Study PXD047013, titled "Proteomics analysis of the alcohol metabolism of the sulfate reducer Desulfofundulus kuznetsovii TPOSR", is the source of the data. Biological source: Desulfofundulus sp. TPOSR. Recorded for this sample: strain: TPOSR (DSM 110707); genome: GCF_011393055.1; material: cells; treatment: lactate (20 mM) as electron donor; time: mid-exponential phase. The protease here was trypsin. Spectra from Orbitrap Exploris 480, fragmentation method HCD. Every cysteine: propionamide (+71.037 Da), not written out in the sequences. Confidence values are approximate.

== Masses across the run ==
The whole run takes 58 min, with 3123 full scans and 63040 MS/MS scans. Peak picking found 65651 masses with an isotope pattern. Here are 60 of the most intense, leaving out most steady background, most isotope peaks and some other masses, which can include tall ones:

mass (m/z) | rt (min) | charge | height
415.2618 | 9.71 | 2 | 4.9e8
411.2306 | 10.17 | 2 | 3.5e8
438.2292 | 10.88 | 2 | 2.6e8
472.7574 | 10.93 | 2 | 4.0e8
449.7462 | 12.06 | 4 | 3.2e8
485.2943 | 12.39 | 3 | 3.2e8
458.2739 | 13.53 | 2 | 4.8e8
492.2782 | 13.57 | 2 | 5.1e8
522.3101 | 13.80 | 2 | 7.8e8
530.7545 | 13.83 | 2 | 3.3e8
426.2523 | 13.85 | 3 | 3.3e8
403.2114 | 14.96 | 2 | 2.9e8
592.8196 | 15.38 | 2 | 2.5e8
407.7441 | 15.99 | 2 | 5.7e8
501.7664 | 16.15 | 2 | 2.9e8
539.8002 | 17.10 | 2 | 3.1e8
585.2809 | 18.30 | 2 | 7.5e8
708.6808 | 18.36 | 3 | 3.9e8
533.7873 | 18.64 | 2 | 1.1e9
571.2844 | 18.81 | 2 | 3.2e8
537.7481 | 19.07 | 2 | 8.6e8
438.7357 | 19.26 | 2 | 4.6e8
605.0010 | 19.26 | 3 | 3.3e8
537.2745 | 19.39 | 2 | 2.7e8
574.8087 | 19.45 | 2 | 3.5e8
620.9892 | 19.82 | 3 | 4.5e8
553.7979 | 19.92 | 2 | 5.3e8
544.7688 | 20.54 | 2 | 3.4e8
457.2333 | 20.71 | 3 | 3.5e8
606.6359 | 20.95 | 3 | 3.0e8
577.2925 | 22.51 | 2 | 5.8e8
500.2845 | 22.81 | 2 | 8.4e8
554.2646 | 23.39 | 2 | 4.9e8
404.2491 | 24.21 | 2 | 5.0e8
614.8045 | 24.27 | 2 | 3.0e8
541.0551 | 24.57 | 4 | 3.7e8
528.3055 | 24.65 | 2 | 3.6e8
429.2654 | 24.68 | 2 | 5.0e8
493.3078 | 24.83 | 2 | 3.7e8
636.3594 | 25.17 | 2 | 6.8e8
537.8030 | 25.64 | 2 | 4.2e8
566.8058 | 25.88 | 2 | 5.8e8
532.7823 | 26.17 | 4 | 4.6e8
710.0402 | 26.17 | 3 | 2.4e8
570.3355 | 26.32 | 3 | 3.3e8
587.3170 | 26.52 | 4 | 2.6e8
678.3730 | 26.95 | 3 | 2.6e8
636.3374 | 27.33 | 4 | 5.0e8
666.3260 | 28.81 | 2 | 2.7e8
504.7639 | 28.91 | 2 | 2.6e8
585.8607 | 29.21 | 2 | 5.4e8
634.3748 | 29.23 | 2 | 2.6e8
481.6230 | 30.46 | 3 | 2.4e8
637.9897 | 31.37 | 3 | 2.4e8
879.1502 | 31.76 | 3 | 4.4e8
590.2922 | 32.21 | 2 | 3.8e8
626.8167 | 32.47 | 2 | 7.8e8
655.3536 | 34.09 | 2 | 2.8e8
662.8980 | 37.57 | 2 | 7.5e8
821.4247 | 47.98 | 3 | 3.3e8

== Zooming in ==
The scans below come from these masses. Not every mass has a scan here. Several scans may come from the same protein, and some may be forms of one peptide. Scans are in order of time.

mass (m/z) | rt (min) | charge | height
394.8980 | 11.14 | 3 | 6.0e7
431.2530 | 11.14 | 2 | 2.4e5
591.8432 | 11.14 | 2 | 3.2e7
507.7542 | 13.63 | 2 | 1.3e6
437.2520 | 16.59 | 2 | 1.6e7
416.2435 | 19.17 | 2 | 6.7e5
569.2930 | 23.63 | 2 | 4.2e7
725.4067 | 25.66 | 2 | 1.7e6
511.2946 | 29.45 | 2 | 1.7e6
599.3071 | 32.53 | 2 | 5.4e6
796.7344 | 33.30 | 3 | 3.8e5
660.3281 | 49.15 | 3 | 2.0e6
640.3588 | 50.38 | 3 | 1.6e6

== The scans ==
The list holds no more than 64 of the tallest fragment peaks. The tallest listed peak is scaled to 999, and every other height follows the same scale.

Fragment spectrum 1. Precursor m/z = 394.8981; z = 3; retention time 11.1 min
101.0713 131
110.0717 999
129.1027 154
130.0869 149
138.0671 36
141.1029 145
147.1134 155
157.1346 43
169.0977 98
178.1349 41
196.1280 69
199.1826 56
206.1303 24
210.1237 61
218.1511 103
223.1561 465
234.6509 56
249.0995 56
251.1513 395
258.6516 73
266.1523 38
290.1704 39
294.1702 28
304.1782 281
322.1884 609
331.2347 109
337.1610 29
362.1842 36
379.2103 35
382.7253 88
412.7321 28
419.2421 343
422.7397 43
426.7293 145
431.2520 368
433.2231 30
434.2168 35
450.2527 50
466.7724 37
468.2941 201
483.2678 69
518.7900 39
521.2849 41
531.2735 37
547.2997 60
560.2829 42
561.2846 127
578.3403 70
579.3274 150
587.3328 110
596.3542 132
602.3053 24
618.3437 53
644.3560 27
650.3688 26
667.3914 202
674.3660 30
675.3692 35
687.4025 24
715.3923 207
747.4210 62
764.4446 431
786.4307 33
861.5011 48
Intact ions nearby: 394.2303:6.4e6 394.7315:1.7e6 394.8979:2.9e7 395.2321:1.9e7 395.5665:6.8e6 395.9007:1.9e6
Assigned peaks:
| m/z | ion |
|---|---|
| 101.0713 | imm Q |
| 110.0717 | imm H |
| 129.1027 | y1-H2O |
| 130.0869 | y1-NH3 |
| 141.1029 | int AP-CO |
| 147.1134 | y1 |
| 169.0977 | int AP |
| 210.1237 | b4²⁺ |
| 218.1511 | y2 |
| 223.1561 | a2 |
| 234.6509 | y4²⁺ |
| 251.1513 | b2 |
| 258.6516 | b5²⁺ |
| 266.1523 | int APP |
| 290.1704 | y5-NH3²⁺ |
| 294.1702 | b6²⁺ |
| 304.1782 | b3-H2O |
| 322.1884 | b3 |
| 331.2347 | y3 |
| 337.1610 | int AQH |
| 379.2103 | int QHL |
| 382.7253 | y7²⁺ |
| 419.2421 | b4 |
| 422.7397 | y8-NH3²⁺ |
| 426.7293 | b8²⁺ |
| 431.2520 | y8²⁺ |
| 434.2168 | int PAQH |
| 466.7724 | y9²⁺ |
| 468.2941 | y4 |
| 483.2678 | b9²⁺ |
| 518.7900 | b10²⁺ |
| 531.2735 | int PPAQH |
| 547.2997 | int PAQHL |
| 579.3274 | y5-NH3 |
| 587.3328 | b6 |
| 596.3542 | y5 |
| 644.3560 | int PPAQHL |
| 650.3688 | y6-NH3 |
| 667.3914 | y6 |
| 715.3923 | b7 |
| 747.4210 | y7-NH3 |
| 764.4446 | y7 |
| 861.5011 | y8 |
Assignment: HIAPPAQHLAK
Assignment confidence: very high
Source protein: 2Fe-2S iron-sulfur cluster binding domain-containing protein (SAMN02745219_03088, A0A1M6L940, Desulfofundulus thermosubterraneus)

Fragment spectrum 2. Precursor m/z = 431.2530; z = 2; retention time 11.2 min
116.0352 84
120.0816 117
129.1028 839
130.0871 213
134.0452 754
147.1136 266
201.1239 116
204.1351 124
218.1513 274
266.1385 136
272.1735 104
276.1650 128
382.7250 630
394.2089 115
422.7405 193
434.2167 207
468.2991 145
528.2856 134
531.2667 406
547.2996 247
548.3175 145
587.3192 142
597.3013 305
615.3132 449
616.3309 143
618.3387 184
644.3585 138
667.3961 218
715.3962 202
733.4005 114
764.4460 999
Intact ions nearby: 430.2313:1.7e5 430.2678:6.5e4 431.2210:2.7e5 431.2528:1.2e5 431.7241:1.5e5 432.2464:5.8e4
Against scan 1, this peptide measures about 321.18 Da lighter. The two peak together, so the shorter may have broken off the longer in the ion source. Shared peaks include that scan's y1, y2, y4, y6, y7 and y7²⁺. Moved by the same mass, divided by the ion's charge: that scan's b7 to 394.2089 (b4 here), b8²⁺ to 266.1385 (b5²⁺ here).
Assigned peaks:
| m/z | ion |
|---|---|
| 129.1028 | y1-H2O |
| 130.0871 | y1-NH3 |
| 147.1136 | y1 |
| 201.1239 | y2-NH3 |
| 218.1513 | y2 |
| 266.1385 | b5²⁺ |
| 382.7250 | y7²⁺ |
| 394.2089 | b4 |
| 422.7405 | parent-NH3²⁺ |
| 434.2167 | int PAQH |
| 468.2991 | y4 |
| 531.2667 | b5 |
| 547.2996 | int PAQHL |
| 618.3387 | int PAQHLA |
| 644.3585 | b6 |
| 667.3961 | y6 |
| 715.3962 | b7 |
| 764.4460 | y7 |
Assignment: PPAQHLAK
Assignment confidence: very high
Source protein: 2Fe-2S iron-sulfur cluster binding domain-containing protein (SAMN02745219_03088, A0A1M6L940, Desulfofundulus thermosubterraneus)

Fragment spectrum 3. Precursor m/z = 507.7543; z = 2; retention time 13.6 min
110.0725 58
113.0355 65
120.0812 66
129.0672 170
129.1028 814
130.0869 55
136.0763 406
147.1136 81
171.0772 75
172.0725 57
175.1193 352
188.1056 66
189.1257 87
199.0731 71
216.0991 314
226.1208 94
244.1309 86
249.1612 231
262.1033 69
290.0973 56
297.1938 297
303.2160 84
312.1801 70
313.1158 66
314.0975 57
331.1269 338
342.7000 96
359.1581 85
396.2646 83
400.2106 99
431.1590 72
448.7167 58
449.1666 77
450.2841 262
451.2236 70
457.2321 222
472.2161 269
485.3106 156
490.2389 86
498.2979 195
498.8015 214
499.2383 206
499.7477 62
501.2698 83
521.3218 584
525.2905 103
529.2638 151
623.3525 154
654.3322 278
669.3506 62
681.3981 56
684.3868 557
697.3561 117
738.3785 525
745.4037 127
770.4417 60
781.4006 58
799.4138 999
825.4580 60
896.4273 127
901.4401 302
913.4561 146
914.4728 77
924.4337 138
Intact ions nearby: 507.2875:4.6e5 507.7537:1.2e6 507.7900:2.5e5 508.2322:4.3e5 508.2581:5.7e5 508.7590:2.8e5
Assigned peaks:
| m/z | ion |
|---|---|
| 120.0812 | imm F |
| 136.0763 | imm Y |
| 175.1193 | y1 |
| 188.1056 | a2 |
| 199.0731 | b2-NH3 |
| 216.0991 | b2 |
| 303.2160 | y2 |
| 313.1158 | b3-H2O |
| 314.0975 | b3-NH3 |
| 331.1269 | b3 |
| 342.7000 | y5²⁺ |
| 400.2106 | y6²⁺ |
| 448.7167 | y7-NH3²⁺ |
| 450.2841 | y3 |
| 457.2321 | y7²⁺ |
| 499.2383 | parent-NH3²⁺ |
| 521.3218 | y4 |
| 684.3868 | y5 |
| 781.4006 | y6-H2O |
| 799.4138 | y6 |
| 896.4273 | y7-NH3 |
| 913.4561 | y7 |
Assignment: TNDYAFKR
Assignment confidence: very high
Source protein: Rpn family recombination-promoting nuclease/putative transposase (GFC01_13595, A0A6N7IT86, Desulfofundulus thermobenzoicus)

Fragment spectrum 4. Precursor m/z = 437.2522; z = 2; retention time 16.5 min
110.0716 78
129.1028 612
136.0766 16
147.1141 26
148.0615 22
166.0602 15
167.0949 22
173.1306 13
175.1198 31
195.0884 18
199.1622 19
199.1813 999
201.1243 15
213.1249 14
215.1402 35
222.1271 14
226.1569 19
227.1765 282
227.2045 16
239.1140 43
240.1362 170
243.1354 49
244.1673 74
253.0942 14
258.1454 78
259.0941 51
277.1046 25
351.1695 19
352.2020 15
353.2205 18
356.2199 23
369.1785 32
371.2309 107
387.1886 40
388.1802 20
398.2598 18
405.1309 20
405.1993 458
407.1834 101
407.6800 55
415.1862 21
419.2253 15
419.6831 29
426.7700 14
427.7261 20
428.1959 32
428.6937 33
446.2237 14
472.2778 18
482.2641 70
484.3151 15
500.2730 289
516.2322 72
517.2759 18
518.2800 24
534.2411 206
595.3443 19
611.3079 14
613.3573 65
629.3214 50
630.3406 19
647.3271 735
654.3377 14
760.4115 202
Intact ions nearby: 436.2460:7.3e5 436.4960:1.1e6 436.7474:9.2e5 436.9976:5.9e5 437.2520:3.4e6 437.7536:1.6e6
Assigned peaks:
| m/z | ion |
|---|---|
| 148.0615 | y1 |
| 199.1813 | a2 |
| 215.1402 | int LE-CO |
| 227.1765 | b2 |
| 240.1362 | int EK-H2O |
| 243.1354 | int LE |
| 258.1454 | int EK |
| 259.0941 | y2-H2O |
| 277.1046 | y2 |
| 353.2205 | int LEK-H2O |
| 356.2199 | int ILE |
| 371.2309 | int LEK |
| 387.1886 | y3-H2O |
| 405.1993 | y3 |
| 484.3151 | int ILEK |
| 500.2730 | int LEKE |
| 516.2322 | y4-H2O |
| 534.2411 | y4 |
| 629.3214 | y5-H2O |
| 647.3271 | y5 |
| 760.4115 | y6 |
Assignment: IILEKEE
Assignment confidence: high
Source protein: Predicted RNA-binding protein (SAMN02745219_00572, A0A1M6C2Q7, Desulfofundulus thermosubterraneus)

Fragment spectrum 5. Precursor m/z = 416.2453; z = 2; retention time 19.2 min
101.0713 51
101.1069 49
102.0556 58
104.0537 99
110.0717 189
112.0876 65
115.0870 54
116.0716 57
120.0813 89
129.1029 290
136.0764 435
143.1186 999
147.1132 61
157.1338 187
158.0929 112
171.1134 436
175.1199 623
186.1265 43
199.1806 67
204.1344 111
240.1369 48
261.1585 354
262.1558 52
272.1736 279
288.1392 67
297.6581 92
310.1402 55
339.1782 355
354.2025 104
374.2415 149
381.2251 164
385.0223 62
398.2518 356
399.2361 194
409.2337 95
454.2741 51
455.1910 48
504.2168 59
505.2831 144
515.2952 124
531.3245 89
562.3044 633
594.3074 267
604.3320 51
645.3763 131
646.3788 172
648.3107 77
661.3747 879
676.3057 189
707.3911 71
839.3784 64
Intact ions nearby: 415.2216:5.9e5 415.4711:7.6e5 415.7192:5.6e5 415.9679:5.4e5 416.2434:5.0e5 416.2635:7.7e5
Assigned peaks:
| m/z | ion |
|---|---|
| 101.1069 | imm K |
| 104.0537 | imm M |
| 129.1029 | y1-H2O |
| 143.1186 | a2 |
| 147.1132 | y1 |
| 171.1134 | b2 |
| 186.1265 | y2-H2O |
| 204.1344 | y2 |
| 261.1585 | y3 |
| 288.1392 | int VGM |
| 374.2415 | y4 |
| 505.2831 | y5 |
| 562.3044 | y6 |
| 661.3747 | y7 |
Assignment: AVVGMIGGK
Assignment confidence: very high
Source protein: Succinate--CoA ligase subunit alpha (GFC01_12900, A0A6N7IUL8, Desulfofundulus thermobenzoicus)

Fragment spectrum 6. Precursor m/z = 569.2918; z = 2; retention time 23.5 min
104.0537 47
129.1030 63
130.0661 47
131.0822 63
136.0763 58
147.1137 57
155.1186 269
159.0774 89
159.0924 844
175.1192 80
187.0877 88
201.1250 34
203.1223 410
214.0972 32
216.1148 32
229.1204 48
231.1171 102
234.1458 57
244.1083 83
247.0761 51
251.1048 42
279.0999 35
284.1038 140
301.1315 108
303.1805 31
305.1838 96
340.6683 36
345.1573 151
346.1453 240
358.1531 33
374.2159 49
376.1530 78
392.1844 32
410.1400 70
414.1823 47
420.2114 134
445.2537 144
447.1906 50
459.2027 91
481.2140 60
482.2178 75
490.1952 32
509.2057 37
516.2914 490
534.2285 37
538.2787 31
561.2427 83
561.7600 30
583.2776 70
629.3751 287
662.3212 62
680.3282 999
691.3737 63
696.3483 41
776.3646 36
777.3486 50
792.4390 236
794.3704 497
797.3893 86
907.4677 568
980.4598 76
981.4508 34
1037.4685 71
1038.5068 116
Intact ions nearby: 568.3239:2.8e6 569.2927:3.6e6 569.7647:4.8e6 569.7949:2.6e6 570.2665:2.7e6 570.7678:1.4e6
Assigned peaks:
| m/z | ion |
|---|---|
| 104.0537 | imm M |
| 136.0763 | imm Y |
| 175.1192 | y1 |
| 203.1223 | a2 |
| 231.1171 | b2 |
| 303.1805 | y2 |
| 346.1453 | b3 |
| 374.2159 | y3 |
| 392.1844 | int DYI |
| 410.1400 | int MDY |
| 445.2537 | y4 |
| 481.2140 | a4 |
| 509.2057 | b4 |
| 516.2914 | y5 |
| 629.3751 | y6 |
| 792.4390 | y7 |
| 907.4677 | y8 |
| 1038.5068 | y9 |
Assignment: VMDYIAAAQR
Assignment confidence: very high
Source protein: 2Fe-2S iron-sulfur cluster binding domain-containing protein (SAMN02745219_03088, A0A1M6L940, Desulfofundulus thermosubterraneus)

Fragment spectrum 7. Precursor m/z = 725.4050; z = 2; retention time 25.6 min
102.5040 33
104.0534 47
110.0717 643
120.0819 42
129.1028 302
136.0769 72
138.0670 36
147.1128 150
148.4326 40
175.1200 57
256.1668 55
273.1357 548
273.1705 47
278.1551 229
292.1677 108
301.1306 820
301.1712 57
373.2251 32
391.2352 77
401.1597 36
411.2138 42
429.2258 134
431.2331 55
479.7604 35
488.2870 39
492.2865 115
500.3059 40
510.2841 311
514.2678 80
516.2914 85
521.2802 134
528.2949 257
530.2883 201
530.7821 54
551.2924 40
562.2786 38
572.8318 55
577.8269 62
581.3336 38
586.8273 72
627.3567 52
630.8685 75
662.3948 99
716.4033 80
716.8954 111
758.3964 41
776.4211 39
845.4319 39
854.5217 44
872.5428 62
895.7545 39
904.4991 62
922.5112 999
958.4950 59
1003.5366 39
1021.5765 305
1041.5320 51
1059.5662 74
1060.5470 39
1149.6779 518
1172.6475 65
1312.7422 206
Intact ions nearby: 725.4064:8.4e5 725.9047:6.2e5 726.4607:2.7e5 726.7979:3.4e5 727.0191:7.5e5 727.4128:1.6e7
Assigned peaks:
| m/z | ion |
|---|---|
| 104.0534 | imm M |
| 110.0717 | imm H |
| 129.1028 | y1-H2O |
| 136.0769 | imm Y |
| 147.1128 | y1 |
| 273.1357 | a2 |
| 278.1551 | y2 |
| 292.1677 | int YK |
| 301.1306 | b2 |
| 373.2251 | y3-H2O |
| 391.2352 | y3 |
| 411.2138 | b3-H2O |
| 429.2258 | b3 |
| 431.2331 | int PYGL |
| 479.7604 | b8²⁺ |
| 488.2870 | int YKVP |
| 492.2865 | y4 |
| 510.2841 | b4-H2O |
| 521.2802 | b9-H2O²⁺ |
| 528.2949 | b4 |
| 530.2883 | b9²⁺ |
| 577.8269 | b10-H2O²⁺ |
| 586.8273 | b10²⁺ |
| 662.3948 | y6 |
| 716.4033 | parent-H2O²⁺ |
| 716.8954 | parent-NH3²⁺ |
| 845.4319 | b7 |
| 904.4991 | y8-H2O |
| 922.5112 | y8 |
| 1021.5765 | y9 |
| 1059.5662 | b9 |
| 1149.6779 | y10 |
| 1172.6475 | b10 |
| 1312.7422 | y11 |
Assignment: HYKVPYGLTIMK
Assignment confidence: very high
Source protein: 2Fe-2S iron-sulfur cluster binding domain-containing protein (SAMN02745219_03088, A0A1M6L940, Desulfofundulus thermosubterraneus)

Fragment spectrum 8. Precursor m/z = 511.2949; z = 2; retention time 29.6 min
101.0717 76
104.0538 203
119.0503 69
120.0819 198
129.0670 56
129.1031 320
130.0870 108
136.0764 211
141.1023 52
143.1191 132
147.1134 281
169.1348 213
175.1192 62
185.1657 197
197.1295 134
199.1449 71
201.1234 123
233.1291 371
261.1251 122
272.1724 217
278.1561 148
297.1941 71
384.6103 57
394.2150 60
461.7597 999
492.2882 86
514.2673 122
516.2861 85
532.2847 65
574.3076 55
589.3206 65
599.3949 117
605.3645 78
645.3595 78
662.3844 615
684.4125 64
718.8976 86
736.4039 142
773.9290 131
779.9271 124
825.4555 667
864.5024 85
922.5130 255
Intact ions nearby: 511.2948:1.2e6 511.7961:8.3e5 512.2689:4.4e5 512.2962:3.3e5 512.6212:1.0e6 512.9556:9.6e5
Compared with scan 7, this peptide measures about 428.22 Da lighter. The peaks in common include that scan's y1, y2, y4 and y8.
Assigned peaks:
| m/z | ion |
|---|---|
| 104.0538 | imm M |
| 129.1031 | y1-H2O |
| 130.0870 | y1-NH3 |
| 136.0764 | imm Y |
| 147.1134 | y1 |
| 169.1348 | a2 |
| 197.1295 | b2 |
| 261.1251 | y2-NH3 |
| 278.1561 | y2 |
| 461.7597 | y8²⁺ |
| 492.2882 | y4 |
| 645.3595 | int PYGLTI |
| 825.4555 | y7 |
| 922.5130 | y8 |
Assignment: VPYGLTIMK
Assignment confidence: very high
Source protein: 2Fe-2S iron-sulfur cluster binding domain-containing protein (SAMN02745219_03088, A0A1M6L940, Desulfofundulus thermosubterraneus)

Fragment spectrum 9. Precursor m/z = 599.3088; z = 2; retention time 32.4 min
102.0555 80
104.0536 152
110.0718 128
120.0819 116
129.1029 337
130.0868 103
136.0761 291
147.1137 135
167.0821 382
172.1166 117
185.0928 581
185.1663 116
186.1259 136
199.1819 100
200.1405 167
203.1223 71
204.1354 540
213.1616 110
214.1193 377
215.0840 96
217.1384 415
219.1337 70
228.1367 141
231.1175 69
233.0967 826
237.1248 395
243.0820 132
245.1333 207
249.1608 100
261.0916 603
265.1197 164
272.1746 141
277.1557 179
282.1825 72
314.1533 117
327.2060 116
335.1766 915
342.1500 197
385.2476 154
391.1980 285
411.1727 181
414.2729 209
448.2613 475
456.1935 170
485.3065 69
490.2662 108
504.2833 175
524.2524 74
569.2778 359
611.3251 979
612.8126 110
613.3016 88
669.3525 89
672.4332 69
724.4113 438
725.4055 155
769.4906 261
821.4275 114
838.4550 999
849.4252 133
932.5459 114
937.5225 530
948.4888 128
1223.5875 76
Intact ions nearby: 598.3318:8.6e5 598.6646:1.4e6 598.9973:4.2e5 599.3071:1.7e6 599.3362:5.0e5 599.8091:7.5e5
Assigned peaks:
| m/z | ion |
|---|---|
| 102.0555 | a1 |
| 104.0536 | imm M |
| 129.1029 | y1-H2O |
| 130.0868 | y1-NH3 |
| 136.0761 | imm Y |
| 147.1137 | y1 |
| 186.1259 | y2-H2O |
| 200.1405 | int NI-CO |
| 203.1223 | int MV-CO |
| 204.1354 | y2 |
| 214.1193 | int VN |
| 217.1384 | int IM-CO |
| 228.1367 | int NI |
| 231.1175 | int MV |
| 233.0967 | a2 |
| 243.0820 | b2-H2O |
| 245.1333 | int IM |
| 249.1608 | int IY-CO |
| 261.0916 | b2 |
| 277.1557 | int IY |
| 327.2060 | int VNI |
| 335.1766 | y3 |
| 342.1500 | b3-H2O |
| 391.1980 | int NIY |
| 448.2613 | y4 |
| 456.1935 | b4-H2O |
| 490.2662 | int VNIY |
| 504.2833 | int NIYI |
| 569.2778 | b5-H2O |
| 611.3251 | y5 |
| 724.4113 | y6 |
| 821.4275 | y7-NH3 |
| 838.4550 | y7 |
| 937.5225 | y8 |
Assignment: EMVNIYIMGK
Assignment confidence: very high
Source protein: 2Fe-2S iron-sulfur cluster binding domain-containing protein (SAMN02745219_03088, A0A1M6L940, Desulfofundulus thermosubterraneus)

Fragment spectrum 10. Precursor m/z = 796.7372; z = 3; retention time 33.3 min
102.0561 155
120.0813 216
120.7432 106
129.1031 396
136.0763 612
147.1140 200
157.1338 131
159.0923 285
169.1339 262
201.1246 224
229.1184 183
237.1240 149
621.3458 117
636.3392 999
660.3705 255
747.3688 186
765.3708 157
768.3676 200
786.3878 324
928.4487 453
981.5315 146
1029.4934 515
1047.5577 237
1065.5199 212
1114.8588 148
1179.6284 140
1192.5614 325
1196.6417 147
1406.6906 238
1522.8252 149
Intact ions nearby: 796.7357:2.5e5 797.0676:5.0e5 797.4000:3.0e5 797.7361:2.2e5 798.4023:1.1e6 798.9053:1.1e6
Assigned peaks:
| m/z | ion |
|---|---|
| 102.0561 | a1 |
| 120.0813 | imm F |
| 129.1031 | y1-H2O |
| 136.0763 | imm Y |
| 147.1140 | y1 |
| 159.0923 | imm W |
| 201.1246 | a2 |
| 229.1184 | b2 |
| 636.3392 | y6 |
| 747.3688 | y7-H2O |
| 768.3676 | b6-H2O |
| 786.3878 | b6 |
| 928.4487 | y8 |
| 1029.4934 | y9 |
| 1179.6284 | b10-NH3 |
| 1192.5614 | y10 |
| 1196.6417 | b10 |
| 1406.6906 | y12 |
Assignment: EVWEKNPVTLYTYEPGSTFK
Assignment confidence: high
Source protein: Stage V sporulation protein D (Sporulation-specific penicillin-binding protein) (SAMN02745219_00367, A0A1M6BAJ0, Desulfofundulus thermosubterraneus)

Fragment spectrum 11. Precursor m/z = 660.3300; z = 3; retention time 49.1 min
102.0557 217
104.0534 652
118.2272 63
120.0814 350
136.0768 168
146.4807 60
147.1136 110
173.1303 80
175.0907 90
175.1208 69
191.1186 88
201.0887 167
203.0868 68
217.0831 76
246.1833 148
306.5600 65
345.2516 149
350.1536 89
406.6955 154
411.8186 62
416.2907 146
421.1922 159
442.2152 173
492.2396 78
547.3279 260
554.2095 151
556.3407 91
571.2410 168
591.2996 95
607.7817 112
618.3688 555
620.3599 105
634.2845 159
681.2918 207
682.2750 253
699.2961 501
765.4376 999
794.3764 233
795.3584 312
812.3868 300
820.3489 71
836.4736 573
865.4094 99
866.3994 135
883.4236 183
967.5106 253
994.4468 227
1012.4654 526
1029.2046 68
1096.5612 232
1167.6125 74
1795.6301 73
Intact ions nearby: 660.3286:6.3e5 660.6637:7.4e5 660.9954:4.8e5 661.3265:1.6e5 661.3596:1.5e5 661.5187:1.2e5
Assigned peaks:
| m/z | ion |
|---|---|
| 102.0557 | imm E |
| 104.0534 | imm M |
| 120.0814 | imm F |
| 147.1136 | y1 |
| 173.1303 | y3²⁺ |
| 175.0907 | int MA-CO |
| 201.0887 | int AE |
| 203.0868 | int MA |
| 217.0831 | int SE |
| 246.1833 | y2 |
| 345.2516 | y3 |
| 350.1536 | int MAF |
| 416.2907 | y4 |
| 421.1922 | int MAFA |
| 547.3279 | y5 |
| 554.2095 | b5-NH3 |
| 571.2410 | b5 |
| 618.3688 | y6 |
| 681.2918 | b6-H2O |
| 682.2750 | b6-NH3 |
| 699.2961 | b6 |
| 765.4376 | y7 |
| 794.3764 | b7-H2O |
| 795.3584 | b7-NH3 |
| 812.3868 | b7 |
| 836.4736 | y8 |
| 865.4094 | b8-H2O |
| 866.3994 | b8-NH3 |
| 883.4236 | b8 |
| 967.5106 | y9 |
| 994.4468 | b9-H2O |
| 1012.4654 | b9 |
| 1096.5612 | y10 |
| 1167.6125 | y11 |
Assignment: QPSEEQLAEMAFAMAVVK
Assignment confidence: very high
Source protein: Bifunctional purine biosynthesis protein PurH (purH, A0A1M6IV41, Desulfofundulus thermosubterraneus)

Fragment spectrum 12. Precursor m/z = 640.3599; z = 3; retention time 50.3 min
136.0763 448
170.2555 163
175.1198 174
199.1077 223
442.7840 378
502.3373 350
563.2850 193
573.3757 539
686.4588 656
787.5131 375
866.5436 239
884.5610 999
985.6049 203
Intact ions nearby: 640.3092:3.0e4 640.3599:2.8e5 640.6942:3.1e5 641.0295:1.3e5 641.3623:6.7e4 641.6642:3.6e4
Assigned peaks:
| m/z | ion |
|---|---|
| 136.0763 | imm Y |
| 175.1198 | y1 |
| 199.1077 | int TP |
| 442.7840 | y8²⁺ |
| 502.3373 | y4 |
| 563.2850 | b5 |
| 573.3757 | y5 |
| 686.4588 | y6 |
| 787.5131 | y7 |
| 866.5436 | y8-H2O |
| 884.5610 | y8 |
| 985.6049 | y9 |
Assignment: ATYNLEELTPTLATLLR
Assignment confidence: very high
Source protein: 2Fe-2S iron-sulfur cluster binding domain-containing protein (SAMN02745219_03088, A0A1M6L940, Desulfofundulus thermosubterraneus)

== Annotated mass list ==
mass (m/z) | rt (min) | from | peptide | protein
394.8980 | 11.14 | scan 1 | HIAPPAQHLAK | 2Fe-2S iron-sulfur cluster binding domain-containing protein (A0A1M6L940)
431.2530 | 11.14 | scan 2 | PPAQHLAK | 2Fe-2S iron-sulfur cluster binding domain-containing protein (A0A1M6L940)
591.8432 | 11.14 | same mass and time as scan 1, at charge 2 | HIAPPAQHLAK | 2Fe-2S iron-sulfur cluster binding domain-containing protein (A0A1M6L940)
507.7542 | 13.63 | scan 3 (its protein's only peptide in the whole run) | TNDYAFKR | Rpn family recombination-promoting nuclease/putative transposase (A0A6N7IT86) (rests on one peptide)
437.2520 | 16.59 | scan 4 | IILEKEE | Predicted RNA-binding protein (A0A1M6C2Q7)
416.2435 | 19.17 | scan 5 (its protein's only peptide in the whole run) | AVVGMIGGK | Succinate--CoA ligase subunit alpha (A0A6N7IUL8) (rests on one peptide)
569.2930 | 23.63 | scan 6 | VMDYIAAAQR | 2Fe-2S iron-sulfur cluster binding domain-containing protein (A0A1M6L940)
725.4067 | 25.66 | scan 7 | HYKVPYGLTIMK | 2Fe-2S iron-sulfur cluster binding domain-containing protein (A0A1M6L940)
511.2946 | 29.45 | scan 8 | VPYGLTIMK | 2Fe-2S iron-sulfur cluster binding domain-containing protein (A0A1M6L940)
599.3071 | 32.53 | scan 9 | EMVNIYIMGK | 2Fe-2S iron-sulfur cluster binding domain-containing protein (A0A1M6L940)
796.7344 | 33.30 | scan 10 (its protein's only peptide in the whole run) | EVWEKNPVTLYTYEPGSTFK | Stage V sporulation protein D (Sporulation-specific penicillin-binding protein) (A0A1M6BAJ0) (rests on one peptide)
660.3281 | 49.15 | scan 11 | QPSEEQLAEMAFAMAVVK | purH
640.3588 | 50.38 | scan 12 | ATYNLEELTPTLATLLR | 2Fe-2S iron-sulfur cluster binding domain-containing protein (A0A1M6L940)

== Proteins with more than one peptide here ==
- Scans 1, 2, 6, 7, 8, 9 and 12: 7 peptides of 2Fe-2S iron-sulfur cluster binding domain-containing protein (SAMN02745219_03088, A0A1M6L940, Desulfofundulus thermosubterraneus). These scans cover residues 6-27, 89-105, 129-138 and 181-191 of its 227 residues.